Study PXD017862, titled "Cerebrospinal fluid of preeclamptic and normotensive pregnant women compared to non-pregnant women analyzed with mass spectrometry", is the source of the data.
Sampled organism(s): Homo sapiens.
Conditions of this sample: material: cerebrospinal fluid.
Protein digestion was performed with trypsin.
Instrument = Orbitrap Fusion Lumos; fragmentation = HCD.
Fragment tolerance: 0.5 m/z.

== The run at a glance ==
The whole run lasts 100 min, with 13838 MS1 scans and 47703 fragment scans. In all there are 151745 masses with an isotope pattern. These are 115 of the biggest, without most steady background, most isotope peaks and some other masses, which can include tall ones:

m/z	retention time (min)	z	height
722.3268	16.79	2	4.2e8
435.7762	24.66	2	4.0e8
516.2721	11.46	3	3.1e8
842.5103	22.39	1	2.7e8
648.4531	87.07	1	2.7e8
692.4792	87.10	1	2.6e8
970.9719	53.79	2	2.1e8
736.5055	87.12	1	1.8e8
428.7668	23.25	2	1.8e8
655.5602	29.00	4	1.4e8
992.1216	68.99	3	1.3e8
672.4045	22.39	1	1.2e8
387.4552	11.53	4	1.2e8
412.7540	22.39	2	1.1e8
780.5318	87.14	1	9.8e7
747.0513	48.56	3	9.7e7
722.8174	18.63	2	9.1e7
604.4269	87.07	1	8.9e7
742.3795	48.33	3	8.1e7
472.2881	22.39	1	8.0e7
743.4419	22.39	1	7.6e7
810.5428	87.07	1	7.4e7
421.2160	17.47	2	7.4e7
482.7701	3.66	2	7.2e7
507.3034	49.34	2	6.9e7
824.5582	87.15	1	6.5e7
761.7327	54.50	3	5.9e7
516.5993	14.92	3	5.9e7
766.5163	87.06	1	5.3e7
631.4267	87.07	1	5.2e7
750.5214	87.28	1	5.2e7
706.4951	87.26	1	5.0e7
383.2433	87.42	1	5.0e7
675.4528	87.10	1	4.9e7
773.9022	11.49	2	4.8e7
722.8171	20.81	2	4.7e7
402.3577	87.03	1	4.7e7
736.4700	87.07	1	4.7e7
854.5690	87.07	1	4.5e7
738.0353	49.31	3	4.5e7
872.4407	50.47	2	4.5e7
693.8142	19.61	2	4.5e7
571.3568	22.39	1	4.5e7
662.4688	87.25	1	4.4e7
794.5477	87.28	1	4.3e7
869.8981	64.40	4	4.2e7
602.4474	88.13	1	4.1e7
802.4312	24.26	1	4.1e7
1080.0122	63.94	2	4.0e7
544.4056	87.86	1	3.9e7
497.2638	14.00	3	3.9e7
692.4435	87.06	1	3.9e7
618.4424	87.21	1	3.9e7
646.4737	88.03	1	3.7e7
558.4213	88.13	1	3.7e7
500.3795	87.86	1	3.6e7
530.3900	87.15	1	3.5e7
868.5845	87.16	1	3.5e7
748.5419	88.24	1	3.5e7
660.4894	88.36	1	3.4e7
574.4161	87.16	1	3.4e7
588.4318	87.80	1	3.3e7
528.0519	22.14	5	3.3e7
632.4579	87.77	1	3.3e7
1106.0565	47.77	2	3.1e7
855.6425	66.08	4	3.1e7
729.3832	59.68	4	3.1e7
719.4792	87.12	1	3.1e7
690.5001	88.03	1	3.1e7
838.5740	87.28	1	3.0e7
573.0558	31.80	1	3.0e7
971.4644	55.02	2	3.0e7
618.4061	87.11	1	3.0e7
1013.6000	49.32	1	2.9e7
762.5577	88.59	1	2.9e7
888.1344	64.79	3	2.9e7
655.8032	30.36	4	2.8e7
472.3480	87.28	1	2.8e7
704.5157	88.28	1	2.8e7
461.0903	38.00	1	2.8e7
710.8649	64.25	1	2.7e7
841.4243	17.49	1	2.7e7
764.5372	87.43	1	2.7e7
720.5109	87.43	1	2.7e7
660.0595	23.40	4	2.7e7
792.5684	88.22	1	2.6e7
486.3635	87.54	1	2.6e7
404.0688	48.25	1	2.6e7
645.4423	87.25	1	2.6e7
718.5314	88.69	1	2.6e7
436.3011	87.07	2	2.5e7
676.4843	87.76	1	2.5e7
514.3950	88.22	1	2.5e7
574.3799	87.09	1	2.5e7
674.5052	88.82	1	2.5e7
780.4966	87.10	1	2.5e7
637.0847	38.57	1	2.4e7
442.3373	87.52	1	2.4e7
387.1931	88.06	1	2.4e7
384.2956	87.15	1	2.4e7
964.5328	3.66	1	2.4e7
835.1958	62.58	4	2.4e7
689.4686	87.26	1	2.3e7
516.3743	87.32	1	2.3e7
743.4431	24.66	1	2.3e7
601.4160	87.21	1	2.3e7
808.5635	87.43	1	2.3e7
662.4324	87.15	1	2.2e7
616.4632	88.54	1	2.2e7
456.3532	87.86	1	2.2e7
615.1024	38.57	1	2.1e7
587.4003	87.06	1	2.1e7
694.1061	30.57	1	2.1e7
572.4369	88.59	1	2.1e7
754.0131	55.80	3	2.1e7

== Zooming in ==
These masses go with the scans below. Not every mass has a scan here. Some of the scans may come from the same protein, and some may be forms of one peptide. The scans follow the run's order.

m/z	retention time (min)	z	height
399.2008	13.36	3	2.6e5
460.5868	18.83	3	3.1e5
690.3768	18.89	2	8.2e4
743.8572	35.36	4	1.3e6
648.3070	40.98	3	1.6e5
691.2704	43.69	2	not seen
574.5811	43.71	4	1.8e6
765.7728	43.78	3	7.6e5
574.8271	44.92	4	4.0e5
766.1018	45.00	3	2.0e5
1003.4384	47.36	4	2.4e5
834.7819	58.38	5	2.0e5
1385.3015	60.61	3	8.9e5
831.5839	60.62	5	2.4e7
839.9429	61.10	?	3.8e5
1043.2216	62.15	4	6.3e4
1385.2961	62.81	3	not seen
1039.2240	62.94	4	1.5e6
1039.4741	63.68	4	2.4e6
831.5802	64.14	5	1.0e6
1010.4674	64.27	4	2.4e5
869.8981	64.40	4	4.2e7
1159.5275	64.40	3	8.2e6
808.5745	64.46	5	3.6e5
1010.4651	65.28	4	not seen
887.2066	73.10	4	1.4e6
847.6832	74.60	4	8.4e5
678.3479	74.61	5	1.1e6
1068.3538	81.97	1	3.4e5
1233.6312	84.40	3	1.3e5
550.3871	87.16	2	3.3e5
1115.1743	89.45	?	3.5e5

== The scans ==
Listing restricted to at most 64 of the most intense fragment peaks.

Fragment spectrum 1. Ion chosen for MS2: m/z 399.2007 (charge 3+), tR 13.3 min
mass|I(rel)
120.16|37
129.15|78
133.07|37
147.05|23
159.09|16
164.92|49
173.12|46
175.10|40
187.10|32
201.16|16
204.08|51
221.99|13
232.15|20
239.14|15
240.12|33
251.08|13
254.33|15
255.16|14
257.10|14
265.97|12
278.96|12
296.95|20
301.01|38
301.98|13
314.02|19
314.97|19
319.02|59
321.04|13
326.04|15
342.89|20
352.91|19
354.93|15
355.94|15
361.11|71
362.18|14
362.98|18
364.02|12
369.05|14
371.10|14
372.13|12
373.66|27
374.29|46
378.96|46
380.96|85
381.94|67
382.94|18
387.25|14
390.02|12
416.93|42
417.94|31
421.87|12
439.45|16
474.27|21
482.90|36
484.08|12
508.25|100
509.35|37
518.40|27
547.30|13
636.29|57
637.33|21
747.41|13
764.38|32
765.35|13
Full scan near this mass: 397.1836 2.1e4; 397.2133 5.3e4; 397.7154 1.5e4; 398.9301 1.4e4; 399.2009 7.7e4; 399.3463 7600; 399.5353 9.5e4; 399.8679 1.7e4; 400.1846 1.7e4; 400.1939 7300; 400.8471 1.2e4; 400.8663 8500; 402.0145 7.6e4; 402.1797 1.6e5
Suggested sequence: C(cam)ASLQKFGER, probability 0.80; or C(cam)ASIQKFGER, probability 0.15
I/L variants: identical fragment masses.
Peak annotations, taking the likeliest candidate: 120.16 F immonium; 133.07 a1; 175.10 y1; 204.08 a2; 232.15 b2; 319.02 b3 or y5++; 361.11 y3; 362.18 y3 isotope; 439.45 y7++; 482.90 y8++; 508.25 y4; 509.35 y4 isotope; 518.40 y9++; 636.29 y5; 637.33 y5 isotope; 764.38 y6; 765.35 y6 isotope

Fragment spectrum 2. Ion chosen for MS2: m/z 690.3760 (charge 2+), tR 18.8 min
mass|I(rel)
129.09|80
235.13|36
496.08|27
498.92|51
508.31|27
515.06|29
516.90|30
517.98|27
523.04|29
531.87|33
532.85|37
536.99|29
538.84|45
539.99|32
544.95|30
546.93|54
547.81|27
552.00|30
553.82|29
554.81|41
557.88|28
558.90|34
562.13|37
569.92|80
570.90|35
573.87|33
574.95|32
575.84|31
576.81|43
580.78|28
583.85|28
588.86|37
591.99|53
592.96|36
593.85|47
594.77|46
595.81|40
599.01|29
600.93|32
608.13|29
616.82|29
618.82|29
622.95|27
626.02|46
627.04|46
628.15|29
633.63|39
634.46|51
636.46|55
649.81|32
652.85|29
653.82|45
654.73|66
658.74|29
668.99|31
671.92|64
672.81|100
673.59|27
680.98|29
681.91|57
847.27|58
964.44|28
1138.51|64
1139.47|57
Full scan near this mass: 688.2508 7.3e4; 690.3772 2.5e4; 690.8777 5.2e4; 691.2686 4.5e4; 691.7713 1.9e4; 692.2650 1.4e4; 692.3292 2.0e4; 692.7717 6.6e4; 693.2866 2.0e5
Suggested sequence: LKCASLQKFGER, probability 0.99
Peak annotations: 508.31 y4; 569.92 y10++; 636.46 y5; 964.44 y8; 1138.51 y10; 1139.47 y10 isotope

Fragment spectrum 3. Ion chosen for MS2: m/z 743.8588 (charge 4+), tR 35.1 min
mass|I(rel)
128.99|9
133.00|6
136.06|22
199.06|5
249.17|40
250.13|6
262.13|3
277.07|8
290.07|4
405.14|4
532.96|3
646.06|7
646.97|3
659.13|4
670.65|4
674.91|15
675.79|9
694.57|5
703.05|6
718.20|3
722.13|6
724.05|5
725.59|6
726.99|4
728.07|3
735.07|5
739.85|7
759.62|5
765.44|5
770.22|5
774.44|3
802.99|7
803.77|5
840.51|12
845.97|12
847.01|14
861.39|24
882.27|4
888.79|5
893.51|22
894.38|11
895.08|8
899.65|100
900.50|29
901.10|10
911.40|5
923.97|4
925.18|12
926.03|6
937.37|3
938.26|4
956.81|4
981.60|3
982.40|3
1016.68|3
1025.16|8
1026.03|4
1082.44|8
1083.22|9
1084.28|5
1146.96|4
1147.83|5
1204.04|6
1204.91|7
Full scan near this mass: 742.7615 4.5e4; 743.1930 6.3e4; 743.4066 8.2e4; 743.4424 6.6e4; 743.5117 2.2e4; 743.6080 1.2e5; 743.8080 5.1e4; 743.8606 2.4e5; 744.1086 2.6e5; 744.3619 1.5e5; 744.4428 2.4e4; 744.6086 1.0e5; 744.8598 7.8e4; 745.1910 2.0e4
Suggested sequence: YIC(cam)ENQ(deam)DSISSKLKEC(cam)C(cam)EKPLLEK, probability 0.65; or YIC(cam)EN(deam)QDSISSKLKEC(cam)C(cam)EKPLLEK, probability 0.25
Same sequence; the site is what is uncertain.
Peak annotations, taking the likeliest candidate: 128.99 y1-H2O; 136.06 Y immonium; 249.17 a2; 277.07 b2; 925.18 y15++; 981.60 y16++; 1025.16 y17++; 1082.44 y18++; 1204.04 y20++

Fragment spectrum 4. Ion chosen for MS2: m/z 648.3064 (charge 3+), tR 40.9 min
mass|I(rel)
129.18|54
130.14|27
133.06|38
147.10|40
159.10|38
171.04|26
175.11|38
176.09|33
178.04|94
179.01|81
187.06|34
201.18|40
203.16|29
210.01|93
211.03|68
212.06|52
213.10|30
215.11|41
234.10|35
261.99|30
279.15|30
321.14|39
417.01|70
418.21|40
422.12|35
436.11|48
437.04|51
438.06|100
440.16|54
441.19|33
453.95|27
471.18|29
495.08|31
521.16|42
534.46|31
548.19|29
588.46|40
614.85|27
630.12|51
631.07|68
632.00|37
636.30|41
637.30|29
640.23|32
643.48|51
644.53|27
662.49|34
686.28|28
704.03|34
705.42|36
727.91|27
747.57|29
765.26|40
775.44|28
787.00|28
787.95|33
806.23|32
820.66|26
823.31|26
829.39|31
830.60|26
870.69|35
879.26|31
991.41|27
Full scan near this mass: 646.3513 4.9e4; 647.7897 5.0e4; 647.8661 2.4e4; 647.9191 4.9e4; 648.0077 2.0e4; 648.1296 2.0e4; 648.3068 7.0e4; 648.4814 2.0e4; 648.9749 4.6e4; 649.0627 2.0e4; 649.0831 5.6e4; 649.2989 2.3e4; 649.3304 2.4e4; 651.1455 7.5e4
Suggested sequence: ADLAKYIC(cam)ENQ(deam)DSISSK, probability 0.90; or ADLAKYIC(cam)EN(deam)QDSISSK, probability 0.10
Same sequence; the site is what is uncertain.
Peak annotations, taking the likeliest candidate: 147.10 y1; 159.10 a2; 187.06 b2; 234.10 y2; 321.14 y3; 440.16 y8++; 471.18 a5; 521.16 y5; 636.30 y6; 765.26 y7; 775.44 b7; 787.00 y13++; 879.26 y15++ or y8; 991.41 y9-NH3

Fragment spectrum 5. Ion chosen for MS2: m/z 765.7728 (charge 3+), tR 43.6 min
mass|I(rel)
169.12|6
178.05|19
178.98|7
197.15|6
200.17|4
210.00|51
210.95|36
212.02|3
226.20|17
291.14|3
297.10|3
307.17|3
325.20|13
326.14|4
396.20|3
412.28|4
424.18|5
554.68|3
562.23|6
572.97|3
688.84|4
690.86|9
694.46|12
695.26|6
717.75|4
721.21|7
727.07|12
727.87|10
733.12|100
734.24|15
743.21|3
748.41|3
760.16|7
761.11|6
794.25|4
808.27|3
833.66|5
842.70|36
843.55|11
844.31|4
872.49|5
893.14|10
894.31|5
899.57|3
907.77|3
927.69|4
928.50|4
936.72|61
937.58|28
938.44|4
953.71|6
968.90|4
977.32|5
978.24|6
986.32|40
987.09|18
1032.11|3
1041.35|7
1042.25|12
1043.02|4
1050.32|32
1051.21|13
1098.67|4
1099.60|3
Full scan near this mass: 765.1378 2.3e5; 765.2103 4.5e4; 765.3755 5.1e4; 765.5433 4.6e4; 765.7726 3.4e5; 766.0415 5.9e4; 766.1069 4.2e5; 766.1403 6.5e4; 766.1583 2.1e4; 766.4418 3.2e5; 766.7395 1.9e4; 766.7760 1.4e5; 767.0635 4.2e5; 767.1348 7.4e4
Suggested sequence: VPQVSTPTLVEVSRNLGKVGSK, probability 0.99
Peak annotations: 169.12 a2; 197.15 b2; 291.14 y3; 297.10 a3; 325.20 b3; 424.18 b4; 572.97 y11++; 733.12 y21+++; 794.25 y15++; 842.70 y16++; 893.14 y17++; 936.72 y18++; 953.71 b18++; 986.32 y19++; 1050.32 y20++; 1098.67 y21++

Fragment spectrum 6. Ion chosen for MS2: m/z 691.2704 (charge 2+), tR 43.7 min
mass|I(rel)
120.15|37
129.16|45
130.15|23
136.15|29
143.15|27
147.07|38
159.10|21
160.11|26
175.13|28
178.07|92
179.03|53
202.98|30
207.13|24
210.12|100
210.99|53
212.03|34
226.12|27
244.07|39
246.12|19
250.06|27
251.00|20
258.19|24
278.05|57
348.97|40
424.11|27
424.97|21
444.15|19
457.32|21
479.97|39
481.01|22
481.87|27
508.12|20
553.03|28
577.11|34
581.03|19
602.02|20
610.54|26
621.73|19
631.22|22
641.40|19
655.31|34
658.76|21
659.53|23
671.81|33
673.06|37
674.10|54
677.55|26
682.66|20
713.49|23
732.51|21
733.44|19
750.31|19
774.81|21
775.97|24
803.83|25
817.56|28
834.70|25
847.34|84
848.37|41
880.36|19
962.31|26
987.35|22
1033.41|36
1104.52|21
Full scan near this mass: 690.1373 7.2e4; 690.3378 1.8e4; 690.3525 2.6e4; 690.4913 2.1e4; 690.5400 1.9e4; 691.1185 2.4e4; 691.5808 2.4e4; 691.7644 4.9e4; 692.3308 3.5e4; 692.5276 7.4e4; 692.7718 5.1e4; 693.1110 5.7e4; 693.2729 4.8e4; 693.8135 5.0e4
Suggested sequence: CCAAADPHECYAK, probability 0.99
Peak annotations: 129.16 y1-H2O; 136.15 Y immonium; 147.07 y1; 207.13 b2; 250.06 a3; 278.05 b3; 348.97 b4; 424.11 y7++; 481.87 y8++; 750.31 y6; 847.34 y7; 848.37 y7 isotope; 880.36 b9-H2O; 962.31 y8; 1033.41 y9; 1104.52 y10

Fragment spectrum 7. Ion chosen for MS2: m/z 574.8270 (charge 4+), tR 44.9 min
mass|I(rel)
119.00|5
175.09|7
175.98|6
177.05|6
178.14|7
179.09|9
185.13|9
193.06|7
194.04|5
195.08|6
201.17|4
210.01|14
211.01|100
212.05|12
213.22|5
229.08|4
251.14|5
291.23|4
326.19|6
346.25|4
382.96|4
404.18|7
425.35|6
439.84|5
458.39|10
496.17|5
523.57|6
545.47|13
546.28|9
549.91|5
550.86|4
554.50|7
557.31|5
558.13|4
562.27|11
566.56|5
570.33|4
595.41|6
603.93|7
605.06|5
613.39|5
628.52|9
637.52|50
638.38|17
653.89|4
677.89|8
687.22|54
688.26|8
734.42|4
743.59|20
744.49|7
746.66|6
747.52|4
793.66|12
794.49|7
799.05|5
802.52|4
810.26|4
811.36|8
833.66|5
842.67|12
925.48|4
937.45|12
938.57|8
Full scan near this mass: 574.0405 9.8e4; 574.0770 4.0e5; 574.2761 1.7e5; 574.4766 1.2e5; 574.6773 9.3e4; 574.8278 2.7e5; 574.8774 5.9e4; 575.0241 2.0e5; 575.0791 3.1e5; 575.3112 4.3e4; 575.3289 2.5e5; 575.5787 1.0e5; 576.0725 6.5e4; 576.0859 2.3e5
Suggested sequence: VPQ(deam)VSTPTLVEVSRNLGKVGSK, probability 0.90
Peak annotations: 179.09 b2-H2O; 291.23 y3; 326.19 b3; 458.39 y13+++; 557.31 y6-H2O; 562.27 y16+++; 613.39 b6; 628.52 y12-H2O++; 637.52 y12++; 687.22 y13++; 743.59 y14++; 802.52 y8; 811.36 b8; 842.67 y16++

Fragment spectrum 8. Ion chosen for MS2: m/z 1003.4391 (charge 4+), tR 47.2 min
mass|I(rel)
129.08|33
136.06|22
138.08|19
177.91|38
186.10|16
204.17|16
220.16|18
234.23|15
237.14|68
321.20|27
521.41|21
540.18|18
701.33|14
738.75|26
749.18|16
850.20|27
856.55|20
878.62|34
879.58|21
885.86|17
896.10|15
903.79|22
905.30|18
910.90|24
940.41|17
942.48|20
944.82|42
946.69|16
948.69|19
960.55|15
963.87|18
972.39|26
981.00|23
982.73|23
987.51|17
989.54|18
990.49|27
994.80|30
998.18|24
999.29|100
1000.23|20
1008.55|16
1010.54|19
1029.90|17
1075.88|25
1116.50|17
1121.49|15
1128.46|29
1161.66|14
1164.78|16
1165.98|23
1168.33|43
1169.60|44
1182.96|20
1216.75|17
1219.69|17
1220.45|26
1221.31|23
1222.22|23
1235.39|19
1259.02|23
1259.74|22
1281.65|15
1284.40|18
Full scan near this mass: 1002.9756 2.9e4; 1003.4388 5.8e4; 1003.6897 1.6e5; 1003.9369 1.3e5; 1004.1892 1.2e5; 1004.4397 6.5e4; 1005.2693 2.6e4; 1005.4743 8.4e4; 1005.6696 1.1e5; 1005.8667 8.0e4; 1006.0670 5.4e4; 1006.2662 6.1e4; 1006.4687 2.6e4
Suggested sequence: VHTEC(cam)C(cam)HGDLLEC(cam)ADDRADLAKYIC(cam)EN(deam)QDSISSK, probability 0.50; or VHTEC(cam)C(cam)HGDLLEC(cam)ADDRADLAKYIC(cam)ENQ(deam)DSISSK, probability 0.45
Same sequence; the site is what is uncertain.
Peak annotations, taking the likeliest candidate: 129.08 y1-H2O; 136.06 Y immonium; 234.23 y2 or b4++; 237.14 b2; 321.20 y3; 521.41 y5; 738.75 y19+++; 856.55 b22+++; 910.90 b23+++; 948.69 b24+++; 972.39 y17++ or y25+++; 999.29 p-H2O++++; 1008.55 y9; 1029.90 y27+++; 1168.33 y10; 1220.45 b21++; 1259.02 y32+++; 1281.65 y11; 1284.40 b22++

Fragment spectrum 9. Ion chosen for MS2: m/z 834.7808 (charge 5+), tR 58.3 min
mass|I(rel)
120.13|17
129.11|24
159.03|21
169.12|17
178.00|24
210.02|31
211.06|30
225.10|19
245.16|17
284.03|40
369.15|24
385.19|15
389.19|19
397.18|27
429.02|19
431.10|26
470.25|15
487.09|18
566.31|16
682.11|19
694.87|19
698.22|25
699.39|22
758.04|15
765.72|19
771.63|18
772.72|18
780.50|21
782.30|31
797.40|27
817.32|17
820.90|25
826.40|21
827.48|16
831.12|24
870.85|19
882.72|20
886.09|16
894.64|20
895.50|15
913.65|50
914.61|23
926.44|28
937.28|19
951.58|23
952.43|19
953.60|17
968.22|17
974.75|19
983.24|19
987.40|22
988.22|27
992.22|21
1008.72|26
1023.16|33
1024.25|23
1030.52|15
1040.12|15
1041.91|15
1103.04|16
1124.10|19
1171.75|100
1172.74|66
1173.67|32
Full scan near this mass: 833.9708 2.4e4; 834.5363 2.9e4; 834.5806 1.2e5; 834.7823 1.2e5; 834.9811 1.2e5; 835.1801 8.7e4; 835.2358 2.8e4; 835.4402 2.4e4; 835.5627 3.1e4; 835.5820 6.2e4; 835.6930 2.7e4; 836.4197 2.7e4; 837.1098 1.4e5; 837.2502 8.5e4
Suggested sequence: SHC(cam)IAEVENDEM(ox)PADLPSLAADFVESKDVC(cam)KNYAEAK with an M+1 precursor, probability 0.70; or SHC(cam)IAEVEN(deam)DEM(ox)PADLPSLAADFVESKDVC(cam)KNYAEAK, probability 0.15
A deamidated peptide is hard to tell from a heavier isotope of the unmodified one.
Peak annotations, taking the likeliest candidate: 120.13 F immonium; 129.11 y1-H2O; 210.02 y4++; 225.10 b2; 385.19 b3; 470.25 a4; 698.22 b6; 771.63 y13++; 797.40 b7; 820.90 y14++; 831.12 p-H2O^5; 894.64 y15++; 913.65 y25+++; 926.44 b8; 1023.16 y18++; 1171.75 y21++

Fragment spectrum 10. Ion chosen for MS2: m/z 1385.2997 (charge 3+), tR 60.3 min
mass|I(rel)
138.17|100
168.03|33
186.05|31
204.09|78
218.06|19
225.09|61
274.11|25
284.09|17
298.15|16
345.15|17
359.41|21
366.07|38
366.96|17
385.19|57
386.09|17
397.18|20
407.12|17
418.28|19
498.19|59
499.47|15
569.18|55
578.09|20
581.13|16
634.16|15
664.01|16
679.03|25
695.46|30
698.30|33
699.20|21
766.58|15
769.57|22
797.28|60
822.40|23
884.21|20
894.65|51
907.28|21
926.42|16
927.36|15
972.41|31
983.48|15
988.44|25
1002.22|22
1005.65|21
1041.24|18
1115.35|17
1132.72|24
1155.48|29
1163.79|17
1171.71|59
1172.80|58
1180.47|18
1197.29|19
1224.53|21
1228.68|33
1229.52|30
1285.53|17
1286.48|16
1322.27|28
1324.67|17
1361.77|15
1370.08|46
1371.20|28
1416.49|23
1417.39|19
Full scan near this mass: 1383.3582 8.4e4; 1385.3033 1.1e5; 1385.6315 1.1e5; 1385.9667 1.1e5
Suggested sequence: SHC(cam)IAEVENDEMPADLPSLAADFVESKDVC(cam)KNYAEAK with an M+1 precursor, probability 0.50; or SHC(cam)IAEVEN(deam)DEMPADLPSLAADFVESKDVC(cam)KNYAEAK, probability 0.30
Peak annotations, taking the likeliest candidate: 218.06 y2; 225.09 b2; 385.19 b3; 386.09 b3 isotope; 418.28 y4; 498.19 b4; 569.18 b5; 695.46 y6; 698.30 b6; 797.28 b7; 894.65 y15++; 926.42 b8; 983.48 y8; 1155.48 b10; 1171.71 y21++; 1180.47 y10-NH3; 1285.53 y23++; 1370.08 y25++

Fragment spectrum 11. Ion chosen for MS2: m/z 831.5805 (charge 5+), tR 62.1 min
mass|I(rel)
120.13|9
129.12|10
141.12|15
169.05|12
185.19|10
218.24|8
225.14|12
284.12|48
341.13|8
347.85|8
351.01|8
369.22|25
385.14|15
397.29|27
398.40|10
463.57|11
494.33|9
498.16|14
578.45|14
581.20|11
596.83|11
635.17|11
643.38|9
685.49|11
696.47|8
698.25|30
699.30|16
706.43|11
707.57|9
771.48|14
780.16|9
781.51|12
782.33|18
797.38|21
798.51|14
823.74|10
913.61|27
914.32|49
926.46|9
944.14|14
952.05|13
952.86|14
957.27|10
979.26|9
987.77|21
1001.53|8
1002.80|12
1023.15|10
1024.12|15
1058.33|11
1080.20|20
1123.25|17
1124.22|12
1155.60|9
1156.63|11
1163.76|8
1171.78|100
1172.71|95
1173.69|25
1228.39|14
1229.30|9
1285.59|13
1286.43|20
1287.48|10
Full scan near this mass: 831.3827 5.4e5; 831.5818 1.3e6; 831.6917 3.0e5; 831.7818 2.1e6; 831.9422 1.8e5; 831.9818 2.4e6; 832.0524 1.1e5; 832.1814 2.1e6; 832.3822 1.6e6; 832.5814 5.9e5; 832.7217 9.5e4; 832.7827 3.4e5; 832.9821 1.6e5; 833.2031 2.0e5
Suggested sequence: SHC(cam)IAEVEN(deam)DEMPADLPSLAADFVESKDVC(cam)KNYAEAK, probability 0.70; or SHC(cam)IAEVENDEMPADLPSLAADFVESKDVC(cam)KN(deam)YAEAK, probability 0.10; or SHC(cam)IAEVENDEMPADLPSLAADFVESKDVC(cam)KNYAEAK with an M+1 precursor, probability 0.05
Peak annotations, taking the likeliest candidate: 120.13 F immonium; 129.12 y1-H2O; 218.24 y2; 225.14 b2; 341.13 b6-H2O++; 385.14 b3; 498.16 b4; 581.20 y5; 643.38 b11++; 698.25 b6; 699.30 b6 isotope; 771.48 y13++; 781.51 y21+++; 797.38 b7; 798.51 b7 isotope; 913.61 y25+++; 926.46 b8; 952.05 y16++; 957.27 y26+++; 1023.15 y18++; 1123.25 y20++; 1156.63 b10; 1171.78 y21++; 1228.39 y22++; 1285.59 b11 or y23++

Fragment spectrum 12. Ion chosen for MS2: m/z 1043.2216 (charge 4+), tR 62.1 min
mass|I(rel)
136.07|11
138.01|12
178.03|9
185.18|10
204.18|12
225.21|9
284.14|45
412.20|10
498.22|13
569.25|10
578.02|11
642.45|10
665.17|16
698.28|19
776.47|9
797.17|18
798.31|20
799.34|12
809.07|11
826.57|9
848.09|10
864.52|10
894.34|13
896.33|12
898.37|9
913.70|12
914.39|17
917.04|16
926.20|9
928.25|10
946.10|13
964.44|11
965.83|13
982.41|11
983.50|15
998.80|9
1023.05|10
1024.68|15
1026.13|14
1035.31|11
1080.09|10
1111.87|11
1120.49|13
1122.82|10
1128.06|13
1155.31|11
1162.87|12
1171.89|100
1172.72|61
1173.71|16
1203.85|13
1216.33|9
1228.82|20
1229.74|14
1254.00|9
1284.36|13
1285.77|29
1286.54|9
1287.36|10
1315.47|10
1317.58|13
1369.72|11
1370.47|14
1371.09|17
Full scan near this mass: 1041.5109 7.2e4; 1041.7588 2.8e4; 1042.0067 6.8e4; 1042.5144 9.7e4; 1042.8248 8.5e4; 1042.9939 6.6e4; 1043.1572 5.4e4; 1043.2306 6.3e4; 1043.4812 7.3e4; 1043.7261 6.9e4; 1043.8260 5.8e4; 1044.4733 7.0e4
Suggested sequence: SHC(cam)IAEVENDEM(ox)PADLPSLAADFVESKDVC(cam)KNYAEAK with an M+1 precursor, probability 0.35
Peak annotations: 136.07 Y immonium; 225.21 b2; 412.20 y7++; 498.22 b4; 569.25 b5; 698.28 b6; 797.17 b7; 898.37 a8; 913.70 y25+++; 914.39 b16++; 926.20 b8; 983.50 y8; 1023.05 y18++; 1155.31 b10; 1171.89 y21++; 1284.36 b11; 1285.77 y23++; 1369.72 y25++

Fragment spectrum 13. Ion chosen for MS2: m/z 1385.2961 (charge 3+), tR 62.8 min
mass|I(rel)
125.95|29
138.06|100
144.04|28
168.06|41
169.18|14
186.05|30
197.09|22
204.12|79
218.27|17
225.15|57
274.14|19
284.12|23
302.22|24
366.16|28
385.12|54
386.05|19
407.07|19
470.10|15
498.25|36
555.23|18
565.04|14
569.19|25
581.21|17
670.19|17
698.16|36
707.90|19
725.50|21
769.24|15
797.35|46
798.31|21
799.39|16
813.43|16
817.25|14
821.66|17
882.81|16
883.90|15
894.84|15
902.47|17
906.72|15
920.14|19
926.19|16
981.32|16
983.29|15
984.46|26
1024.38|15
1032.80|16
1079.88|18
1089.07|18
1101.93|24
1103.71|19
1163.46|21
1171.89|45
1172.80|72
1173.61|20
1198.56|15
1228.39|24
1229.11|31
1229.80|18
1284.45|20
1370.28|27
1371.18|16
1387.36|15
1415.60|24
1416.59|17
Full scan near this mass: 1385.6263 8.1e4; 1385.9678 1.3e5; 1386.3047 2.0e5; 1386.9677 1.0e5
Suggested sequence: SHC(cam)IAEVENDEMPADLPSLAADFVESKDVC(cam)KN(deam)YAEAK, probability 0.95
Peak annotations: 197.09 a2; 218.27 y2; 225.15 b2; 385.12 b3; 386.05 b3 isotope; 498.25 b4; 569.19 b5; 581.21 y5; 698.16 b6; 797.35 b7; 798.31 b7 isotope; 821.66 y14++; 984.46 y8; 1079.88 y19++; 1171.89 y21++; 1198.56 y10; 1284.45 b11; 1370.28 y25++; 1415.60 b12; 1416.59 b12 isotope

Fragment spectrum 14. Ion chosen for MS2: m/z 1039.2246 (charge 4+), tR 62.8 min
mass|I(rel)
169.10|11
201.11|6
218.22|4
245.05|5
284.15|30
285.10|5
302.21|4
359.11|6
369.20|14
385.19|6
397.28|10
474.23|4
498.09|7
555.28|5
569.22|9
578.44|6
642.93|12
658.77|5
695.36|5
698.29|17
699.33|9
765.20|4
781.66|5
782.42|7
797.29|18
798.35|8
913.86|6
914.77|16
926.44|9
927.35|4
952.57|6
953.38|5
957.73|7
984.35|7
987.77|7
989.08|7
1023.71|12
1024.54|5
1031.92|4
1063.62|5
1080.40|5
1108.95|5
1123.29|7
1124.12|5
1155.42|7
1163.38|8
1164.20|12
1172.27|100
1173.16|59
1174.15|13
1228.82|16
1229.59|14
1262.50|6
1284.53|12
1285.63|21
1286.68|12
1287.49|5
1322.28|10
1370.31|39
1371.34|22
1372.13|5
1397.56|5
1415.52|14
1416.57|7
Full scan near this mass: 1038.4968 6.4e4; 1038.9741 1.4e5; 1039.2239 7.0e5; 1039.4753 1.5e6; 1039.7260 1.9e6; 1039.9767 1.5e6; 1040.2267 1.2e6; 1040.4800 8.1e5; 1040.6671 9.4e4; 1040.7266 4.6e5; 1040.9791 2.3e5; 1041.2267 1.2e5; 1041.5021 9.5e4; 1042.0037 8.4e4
The same neutral mass as scan 13, in a different charge state and at about the same time. Shared peaks include scan 13's b6, b7, b11, b12, y2, y8, y21++ and y25++.
Suggested sequence: SHC(cam)IAEVENDEMPADLPSLAADFVESKDVC(cam)KN(deam)YAEAK, probability 0.65
Peak annotations: 201.11 y2-NH3; 218.22 y2; 385.19 b3; 498.09 b4; 569.22 b5; 578.44 b10++; 642.93 b11++; 698.29 b6; 699.33 b6 isotope; 797.29 b7; 798.35 b7 isotope; 926.44 b8; 927.35 b8 isotope; 952.57 y16++; 984.35 y8; 1023.71 y18++; 1155.42 b10; 1172.27 y21++; 1228.82 y22++; 1284.53 b11; 1370.31 y25++; 1397.56 b12-H2O; 1415.52 b12; 1416.57 b12 isotope

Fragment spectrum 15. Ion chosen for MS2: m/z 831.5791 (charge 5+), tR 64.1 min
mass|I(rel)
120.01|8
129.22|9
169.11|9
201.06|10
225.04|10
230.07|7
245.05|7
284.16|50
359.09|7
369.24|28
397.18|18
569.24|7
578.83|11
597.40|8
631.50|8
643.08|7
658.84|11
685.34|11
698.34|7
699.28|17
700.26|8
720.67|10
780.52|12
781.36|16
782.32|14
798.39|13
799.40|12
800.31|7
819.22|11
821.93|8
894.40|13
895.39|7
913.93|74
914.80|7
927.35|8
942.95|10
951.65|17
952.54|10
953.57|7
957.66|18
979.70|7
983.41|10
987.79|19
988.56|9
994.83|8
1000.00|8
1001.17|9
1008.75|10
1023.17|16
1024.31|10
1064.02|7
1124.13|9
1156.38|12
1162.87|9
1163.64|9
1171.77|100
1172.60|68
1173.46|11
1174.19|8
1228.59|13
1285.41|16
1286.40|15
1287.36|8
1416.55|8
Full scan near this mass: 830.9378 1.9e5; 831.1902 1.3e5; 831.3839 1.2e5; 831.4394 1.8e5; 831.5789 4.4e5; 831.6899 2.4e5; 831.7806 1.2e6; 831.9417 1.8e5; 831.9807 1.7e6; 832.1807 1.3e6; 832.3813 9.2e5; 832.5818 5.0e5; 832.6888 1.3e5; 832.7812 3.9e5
Suggested sequence: not identified

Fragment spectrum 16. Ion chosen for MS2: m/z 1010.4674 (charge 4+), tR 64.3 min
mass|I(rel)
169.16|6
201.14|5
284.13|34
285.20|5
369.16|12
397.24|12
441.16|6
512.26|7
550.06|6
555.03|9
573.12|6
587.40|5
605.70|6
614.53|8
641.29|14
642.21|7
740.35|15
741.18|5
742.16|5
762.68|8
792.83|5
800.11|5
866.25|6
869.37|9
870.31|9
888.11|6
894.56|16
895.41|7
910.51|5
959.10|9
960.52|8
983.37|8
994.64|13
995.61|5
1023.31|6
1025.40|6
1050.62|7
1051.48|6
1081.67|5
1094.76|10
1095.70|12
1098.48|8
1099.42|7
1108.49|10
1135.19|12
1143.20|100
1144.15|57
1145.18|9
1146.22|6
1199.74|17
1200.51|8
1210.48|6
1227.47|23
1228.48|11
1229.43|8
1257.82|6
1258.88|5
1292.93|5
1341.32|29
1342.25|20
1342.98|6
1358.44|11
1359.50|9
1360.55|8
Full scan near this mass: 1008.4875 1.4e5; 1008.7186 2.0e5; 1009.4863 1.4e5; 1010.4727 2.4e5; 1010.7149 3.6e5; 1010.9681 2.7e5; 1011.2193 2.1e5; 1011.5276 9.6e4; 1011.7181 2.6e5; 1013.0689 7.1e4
Suggested sequence: SHCIAEVENDEMPADLPSLAADFVESKDVCKNYAEAK, probability 0.99
Peak annotations: 201.14 y2-NH3; 441.16 b4; 512.26 b5; 641.29 b6; 642.21 b6 isotope; 740.35 b7; 741.18 b7 isotope; 762.68 y21+++; 869.37 b8; 894.56 y25+++; 959.10 y17++; 983.37 b9; 994.64 y18++; 1025.40 y9; 1094.76 y20++; 1098.48 b10; 1143.20 y21++; 1199.74 y22++; 1210.48 b11-NH3; 1227.47 b11; 1341.32 y25++; 1358.44 b12; 1359.50 b12 isotope

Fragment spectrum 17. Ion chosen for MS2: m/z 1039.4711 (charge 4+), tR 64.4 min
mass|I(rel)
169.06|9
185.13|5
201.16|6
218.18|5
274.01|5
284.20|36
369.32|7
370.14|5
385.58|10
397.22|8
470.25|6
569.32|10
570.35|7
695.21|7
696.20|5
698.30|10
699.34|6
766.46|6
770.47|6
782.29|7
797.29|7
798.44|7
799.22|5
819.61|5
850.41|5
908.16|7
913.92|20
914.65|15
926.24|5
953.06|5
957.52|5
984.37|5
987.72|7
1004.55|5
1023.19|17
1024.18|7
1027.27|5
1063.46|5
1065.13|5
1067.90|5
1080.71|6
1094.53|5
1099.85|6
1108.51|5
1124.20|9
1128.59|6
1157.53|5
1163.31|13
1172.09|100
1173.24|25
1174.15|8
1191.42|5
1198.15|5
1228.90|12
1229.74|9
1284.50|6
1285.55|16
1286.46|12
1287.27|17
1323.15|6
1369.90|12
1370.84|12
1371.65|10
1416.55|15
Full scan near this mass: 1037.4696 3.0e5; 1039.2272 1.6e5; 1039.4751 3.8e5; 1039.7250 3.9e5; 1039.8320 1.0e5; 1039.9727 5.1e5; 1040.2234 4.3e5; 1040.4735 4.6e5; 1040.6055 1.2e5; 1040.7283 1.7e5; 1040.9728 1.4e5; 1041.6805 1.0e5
Compared with scan 13, this peptide measures about 0.99 Da heavier. Shared peaks include that scan's b5, b6, b7, y2, y8 and y21++.
Suggested sequence: SHC(cam)IAEVEN(deam)DEMPADLPSLAADFVESKDVC(cam)KN(deam)YAEAK, probability 0.75
Peak annotations: 201.16 y2-NH3; 218.18 y2; 470.25 a4; 569.32 b5; 698.30 b6; 699.34 b6 isotope; 797.29 b7; 850.41 b15++; 913.92 y25+++; 984.37 y8; 1163.31 y21-H2O++; 1172.09 y21++; 1228.90 y22++; 1285.55 b11; 1416.55 b12

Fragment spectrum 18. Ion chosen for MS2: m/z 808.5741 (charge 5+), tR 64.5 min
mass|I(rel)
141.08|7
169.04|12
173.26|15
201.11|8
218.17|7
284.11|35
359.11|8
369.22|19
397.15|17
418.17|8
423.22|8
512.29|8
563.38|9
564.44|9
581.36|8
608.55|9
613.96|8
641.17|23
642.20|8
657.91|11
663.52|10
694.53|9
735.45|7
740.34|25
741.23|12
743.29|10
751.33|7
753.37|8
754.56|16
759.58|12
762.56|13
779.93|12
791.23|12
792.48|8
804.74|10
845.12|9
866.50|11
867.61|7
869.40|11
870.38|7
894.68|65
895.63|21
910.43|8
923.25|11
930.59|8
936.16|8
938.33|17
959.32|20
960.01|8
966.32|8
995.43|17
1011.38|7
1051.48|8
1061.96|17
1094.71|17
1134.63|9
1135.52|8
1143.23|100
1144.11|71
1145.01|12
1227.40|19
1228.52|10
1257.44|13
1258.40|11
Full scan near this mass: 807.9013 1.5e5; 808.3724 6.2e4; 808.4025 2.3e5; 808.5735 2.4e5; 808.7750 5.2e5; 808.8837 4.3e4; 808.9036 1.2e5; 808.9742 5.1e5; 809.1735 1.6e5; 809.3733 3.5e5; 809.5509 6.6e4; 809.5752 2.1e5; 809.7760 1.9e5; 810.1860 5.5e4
Same neutral mass as scan 16, at another charge and at about the same time. Shared peaks include scan 16's b6, b7, b8, b11, y20++, y21++, y21+++ and y25+++.
Suggested sequence: SHCIAEVENDEMPADLPSLAADFVESKDVCKNYAEAK, probability 0.99
Peak annotations: 218.17 y2; 418.17 y4; 423.22 b4-H2O; 512.29 b5; 581.36 y5; 641.17 b6; 642.20 b6 isotope; 663.52 y18+++; 740.34 b7; 741.23 b7 isotope; 762.56 y21+++; 792.48 y14++; 869.40 b8; 870.38 b8 isotope; 894.68 y25+++; 938.33 y26+++; 966.32 b9-NH3; 1061.96 b20++; 1094.71 y20++; 1143.23 y21++; 1227.40 b11; 1257.44 y23++

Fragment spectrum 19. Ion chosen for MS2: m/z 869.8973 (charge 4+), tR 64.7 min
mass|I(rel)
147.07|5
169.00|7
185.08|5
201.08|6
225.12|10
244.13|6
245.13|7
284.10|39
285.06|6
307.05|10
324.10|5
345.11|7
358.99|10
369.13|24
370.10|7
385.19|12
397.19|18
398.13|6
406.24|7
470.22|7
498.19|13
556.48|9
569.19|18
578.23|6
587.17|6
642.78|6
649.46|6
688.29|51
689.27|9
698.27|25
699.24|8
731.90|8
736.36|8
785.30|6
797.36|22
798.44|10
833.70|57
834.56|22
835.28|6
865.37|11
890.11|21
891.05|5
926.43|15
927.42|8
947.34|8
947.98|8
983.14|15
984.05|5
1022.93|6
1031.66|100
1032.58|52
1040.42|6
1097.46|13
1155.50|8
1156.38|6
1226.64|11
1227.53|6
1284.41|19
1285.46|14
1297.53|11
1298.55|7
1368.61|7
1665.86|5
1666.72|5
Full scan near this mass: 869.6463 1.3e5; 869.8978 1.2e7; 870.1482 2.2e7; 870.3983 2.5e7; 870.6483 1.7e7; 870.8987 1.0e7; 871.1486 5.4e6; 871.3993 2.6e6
Against scan 13, the neutral mass is about 677.31 Da lighter. Shared peaks include scan 13's b2, b3, b4, b5, b6, b7 and b11. Shifted by that mass, divided by the ion's charge: scan 13's y8 to 307.05 (y2 here), y21++ to 833.70 (y15++ here), y25++ to 1031.66 (y19++ here).
Suggested sequence: SHC(cam)IAEVENDEMPADLPSLAADFVESKDVC(cam)K, probability 0.99
Peak annotations: 147.07 y1; 225.12 b2; 307.05 y2; 369.13 y6++; 385.19 b3; 406.24 y3; 470.22 a4; 498.19 b4; 556.48 y9++; 569.19 b5; 578.23 b10++; 642.78 b11++; 688.29 y19+++; 698.27 b6; 699.24 b6 isotope; 736.36 y6; 797.36 b7; 798.44 b7 isotope; 833.70 y15++; 865.37 y7; 890.11 y16++; 926.43 b8; 927.42 b8 isotope; 947.34 y17++ or y8-NH3; 983.14 y18++; 1031.66 y19++; 1040.42 b9; 1097.46 y20++; 1155.50 b10; 1156.38 b10 isotope; 1226.64 y10; 1227.53 y10 isotope; 1284.41 b11; 1285.46 b11 isotope; 1297.53 y11; 1298.55 y11 isotope; 1368.61 y12

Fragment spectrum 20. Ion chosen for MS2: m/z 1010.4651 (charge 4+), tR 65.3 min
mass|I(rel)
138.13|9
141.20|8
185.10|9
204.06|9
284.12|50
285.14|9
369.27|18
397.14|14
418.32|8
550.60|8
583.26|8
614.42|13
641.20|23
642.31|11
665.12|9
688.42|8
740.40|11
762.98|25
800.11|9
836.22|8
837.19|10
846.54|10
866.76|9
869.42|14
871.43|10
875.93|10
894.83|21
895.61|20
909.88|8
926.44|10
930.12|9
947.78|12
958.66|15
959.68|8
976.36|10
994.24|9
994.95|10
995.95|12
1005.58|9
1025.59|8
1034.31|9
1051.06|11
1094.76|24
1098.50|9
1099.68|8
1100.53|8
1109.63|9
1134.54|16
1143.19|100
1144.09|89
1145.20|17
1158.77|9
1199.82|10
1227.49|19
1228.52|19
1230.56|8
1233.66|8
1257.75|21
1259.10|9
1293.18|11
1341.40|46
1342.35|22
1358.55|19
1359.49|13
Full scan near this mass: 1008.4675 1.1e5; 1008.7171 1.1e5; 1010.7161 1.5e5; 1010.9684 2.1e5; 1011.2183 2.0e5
The same neutral mass as scan 18, in a different charge state. Recurring here: scan 18's b6, b7, b8, b11, y4, y20++, y21++ and y25+++.
Suggested sequence: SHCIAEVENDEMPADLPSLAADFVESKDVCKNYAEAK, probability 0.90
Peak annotations: 418.32 y4; 614.42 b11++; 641.20 b6; 642.31 b6 isotope; 740.40 b7; 869.42 b8; 894.83 y25+++; 926.44 y8; 994.95 y18++; 1025.59 y9; 1051.06 y19++; 1094.76 y20++; 1098.50 b10; 1099.68 b10 isotope; 1143.19 y21++; 1199.82 y22++; 1227.49 b11; 1341.40 y25++; 1358.55 b12; 1359.49 b12 isotope

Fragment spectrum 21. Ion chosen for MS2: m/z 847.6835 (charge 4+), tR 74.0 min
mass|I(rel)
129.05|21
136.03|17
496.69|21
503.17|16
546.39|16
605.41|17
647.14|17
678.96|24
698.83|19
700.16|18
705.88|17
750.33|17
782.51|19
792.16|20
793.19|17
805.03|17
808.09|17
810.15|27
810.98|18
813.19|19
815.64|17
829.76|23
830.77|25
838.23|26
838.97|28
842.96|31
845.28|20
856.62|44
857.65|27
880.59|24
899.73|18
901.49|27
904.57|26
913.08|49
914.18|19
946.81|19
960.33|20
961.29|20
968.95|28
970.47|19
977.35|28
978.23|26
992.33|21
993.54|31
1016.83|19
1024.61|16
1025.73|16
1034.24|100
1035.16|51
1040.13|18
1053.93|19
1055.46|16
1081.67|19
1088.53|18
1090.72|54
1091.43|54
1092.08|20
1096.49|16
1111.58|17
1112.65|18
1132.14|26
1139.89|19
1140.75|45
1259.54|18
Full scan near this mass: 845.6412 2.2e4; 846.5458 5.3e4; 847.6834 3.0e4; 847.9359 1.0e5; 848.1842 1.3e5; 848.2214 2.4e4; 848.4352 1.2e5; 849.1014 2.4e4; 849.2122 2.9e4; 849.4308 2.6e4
Suggested sequence: MPCAEDYLSVVLNQLCVLHEKTPVSDRVTK, probability 0.99
Peak annotations: 129.05 y1-H2O; 136.03 Y immonium; 503.17 y4; 647.14 b6; 805.03 y14++; 810.15 b7; 810.98 b7 isotope; 838.97 b15++; 856.62 y15++; 901.49 y8; 913.08 y16++; 977.35 y17++; 992.33 b9-H2O; 1034.24 y18++; 1090.72 y19++; 1091.43 b10-H2O; 1112.65 y10-H2O; 1259.54 y11

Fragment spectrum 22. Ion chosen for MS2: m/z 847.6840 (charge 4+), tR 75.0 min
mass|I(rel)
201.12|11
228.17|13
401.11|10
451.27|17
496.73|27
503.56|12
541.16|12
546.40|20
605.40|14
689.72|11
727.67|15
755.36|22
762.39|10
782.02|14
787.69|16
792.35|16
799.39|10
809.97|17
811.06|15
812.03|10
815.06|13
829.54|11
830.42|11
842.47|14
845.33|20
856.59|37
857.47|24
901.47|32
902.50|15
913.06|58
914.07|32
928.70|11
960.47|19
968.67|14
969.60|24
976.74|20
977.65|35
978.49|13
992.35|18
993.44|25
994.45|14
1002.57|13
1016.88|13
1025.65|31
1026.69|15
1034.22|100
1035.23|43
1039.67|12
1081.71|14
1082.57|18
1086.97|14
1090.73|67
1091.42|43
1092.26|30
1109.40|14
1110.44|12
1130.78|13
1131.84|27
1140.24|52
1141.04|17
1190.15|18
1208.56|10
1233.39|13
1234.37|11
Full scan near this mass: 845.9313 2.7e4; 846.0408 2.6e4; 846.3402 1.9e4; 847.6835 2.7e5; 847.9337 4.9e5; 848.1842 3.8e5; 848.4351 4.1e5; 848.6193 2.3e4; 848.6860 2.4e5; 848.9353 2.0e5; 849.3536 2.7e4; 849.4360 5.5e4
The same precursor as scan 21. Shared peaks include scan 21's y4, y8, y15++, y16++, y18++ and y19++.
Suggested sequence: MPCAEDYLSVVLNQLCVLHEKTPVSDRVTK, probability 0.99
Peak annotations: 201.12 a2; 451.27 y8++; 503.56 y4; 727.67 y19+++; 792.35 b7-H2O; 856.59 y15++; 901.47 y8; 902.50 y8 isotope; 913.06 y16++; 992.35 b9-H2O; 1002.57 y9; 1034.22 y18++; 1090.73 y19++; 1091.42 b10-H2O; 1092.26 b10-H2O isotope; 1109.40 b10; 1110.44 b10 isotope; 1130.78 y10; 1140.24 y20++; 1190.15 y21++; 1208.56 b11; 1233.39 y22++

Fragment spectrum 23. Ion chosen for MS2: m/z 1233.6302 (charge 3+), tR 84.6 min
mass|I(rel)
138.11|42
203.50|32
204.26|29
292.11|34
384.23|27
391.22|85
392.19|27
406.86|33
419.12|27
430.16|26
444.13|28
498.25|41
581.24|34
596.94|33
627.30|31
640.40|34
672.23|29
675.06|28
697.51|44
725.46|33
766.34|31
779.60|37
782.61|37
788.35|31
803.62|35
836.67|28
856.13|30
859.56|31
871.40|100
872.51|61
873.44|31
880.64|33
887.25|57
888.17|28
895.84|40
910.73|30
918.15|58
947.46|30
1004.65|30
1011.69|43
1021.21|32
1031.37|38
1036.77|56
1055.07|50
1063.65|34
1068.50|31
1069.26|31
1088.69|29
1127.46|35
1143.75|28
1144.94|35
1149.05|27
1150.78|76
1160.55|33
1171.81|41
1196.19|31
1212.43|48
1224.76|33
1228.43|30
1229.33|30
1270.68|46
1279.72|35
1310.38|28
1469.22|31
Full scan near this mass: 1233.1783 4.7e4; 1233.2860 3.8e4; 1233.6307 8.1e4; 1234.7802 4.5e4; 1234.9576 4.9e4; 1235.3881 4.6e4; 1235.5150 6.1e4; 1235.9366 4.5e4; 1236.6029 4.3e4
Suggested sequence: FKDLGEEN(deam)FKALVLIAFAQYLQQC(cam)PFEDHVK, probability 0.30; or FKDLGEENFKALVLIAFAQYLQQC(cam)PFEDHVK with an M+1 precursor, probability 0.15; or FKDLGEENFKALVLIAFAQ(deam)YLQQC(cam)PFEDHVK, probability 0.05
Peak annotations, taking the likeliest candidate: 391.22 b3; 392.19 b3 isotope; 498.25 y4; 627.30 y5; 672.23 b6-H2O; 697.51 b12++; 803.62 b14++; 871.40 y7; 872.51 y7 isotope; 895.84 b16++; 1004.65 b18++; 1031.37 y8; 1068.50 b19++; 1270.68 b22++

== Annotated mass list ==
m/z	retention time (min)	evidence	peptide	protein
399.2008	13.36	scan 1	C(cam)ASLQKFGER (I or L uncertain)	ALB
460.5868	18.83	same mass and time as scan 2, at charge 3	LKCASLQKFGER	ALB
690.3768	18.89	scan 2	LKCASLQKFGER	ALB
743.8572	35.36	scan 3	YIC(cam)ENQ(deam)DSISSKLKEC(cam)C(cam)EKPLLEK (site uncertain)	ALB
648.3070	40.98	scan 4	ADLAKYIC(cam)ENQ(deam)DSISSK (site uncertain)	ALB
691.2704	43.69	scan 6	CCAAADPHECYAK	ALB
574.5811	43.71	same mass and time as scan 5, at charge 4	VPQVSTPTLVEVSRNLGKVGSK	ALB
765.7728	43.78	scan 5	VPQVSTPTLVEVSRNLGKVGSK	ALB
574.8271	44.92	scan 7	VPQ(deam)VSTPTLVEVSRNLGKVGSK	ALB
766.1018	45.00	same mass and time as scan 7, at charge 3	VPQ(deam)VSTPTLVEVSRNLGKVGSK	ALB
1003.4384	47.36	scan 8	VHTEC(cam)C(cam)HGDLLEC(cam)ADDRADLAKYIC(cam)EN(deam)QDSISSK (site uncertain)	ALB
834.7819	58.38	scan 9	SHC(cam)IAEVENDEM(ox)PADLPSLAADFVESKDVC(cam)KNYAEAK with an M+1 precursor (uncertain)	ALB
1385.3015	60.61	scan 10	SHC(cam)IAEVENDEMPADLPSLAADFVESKDVC(cam)KNYAEAK with an M+1 precursor (only a guess)	ALB, if the peptide is right
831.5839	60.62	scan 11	SHC(cam)IAEVEN(deam)DEMPADLPSLAADFVESKDVC(cam)KNYAEAK (modification uncertain)	ALB
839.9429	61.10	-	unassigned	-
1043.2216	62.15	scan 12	SHC(cam)IAEVENDEM(ox)PADLPSLAADFVESKDVC(cam)KNYAEAK with an M+1 precursor (only a guess)	ALB, if the peptide is right
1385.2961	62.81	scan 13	SHC(cam)IAEVENDEMPADLPSLAADFVESKDVC(cam)KN(deam)YAEAK	ALB
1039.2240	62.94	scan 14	SHC(cam)IAEVENDEMPADLPSLAADFVESKDVC(cam)KN(deam)YAEAK (uncertain)	ALB, if the peptide is right
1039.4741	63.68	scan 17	SHC(cam)IAEVEN(deam)DEMPADLPSLAADFVESKDVC(cam)KN(deam)YAEAK (uncertain)	ALB, if the peptide is right
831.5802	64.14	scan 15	unassigned	-
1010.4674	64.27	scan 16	SHCIAEVENDEMPADLPSLAADFVESKDVCKNYAEAK	ALB
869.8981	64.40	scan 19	SHC(cam)IAEVENDEMPADLPSLAADFVESKDVC(cam)K	ALB
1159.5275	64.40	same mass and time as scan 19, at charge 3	SHC(cam)IAEVENDEMPADLPSLAADFVESKDVC(cam)K	ALB
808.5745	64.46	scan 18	SHCIAEVENDEMPADLPSLAADFVESKDVCKNYAEAK	ALB
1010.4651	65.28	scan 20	SHCIAEVENDEMPADLPSLAADFVESKDVCKNYAEAK	ALB
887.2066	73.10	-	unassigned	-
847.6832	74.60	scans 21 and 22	MPCAEDYLSVVLNQLCVLHEKTPVSDRVTK	ALB
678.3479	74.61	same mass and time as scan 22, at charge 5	MPCAEDYLSVVLNQLCVLHEKTPVSDRVTK	ALB
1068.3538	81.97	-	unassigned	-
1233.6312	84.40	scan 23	FKDLGEEN(deam)FKALVLIAFAQYLQQC(cam)PFEDHVK (only a guess)	ALB, if the peptide is right
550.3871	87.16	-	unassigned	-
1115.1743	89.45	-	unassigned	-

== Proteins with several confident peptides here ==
- Scans 1, 2, 3, 4, 5, 6, 7, 8, 9, 11, 13, 16, 18, 19, 20, 21 and 22: 10 peptides of Albumin (ALB, P02768). These scans cover residues 222-233, 265-347, 384-396, 439-460 and 470-499 of its 609 residues. Scans 10, 12, 14, 17 and 23 may belong here too.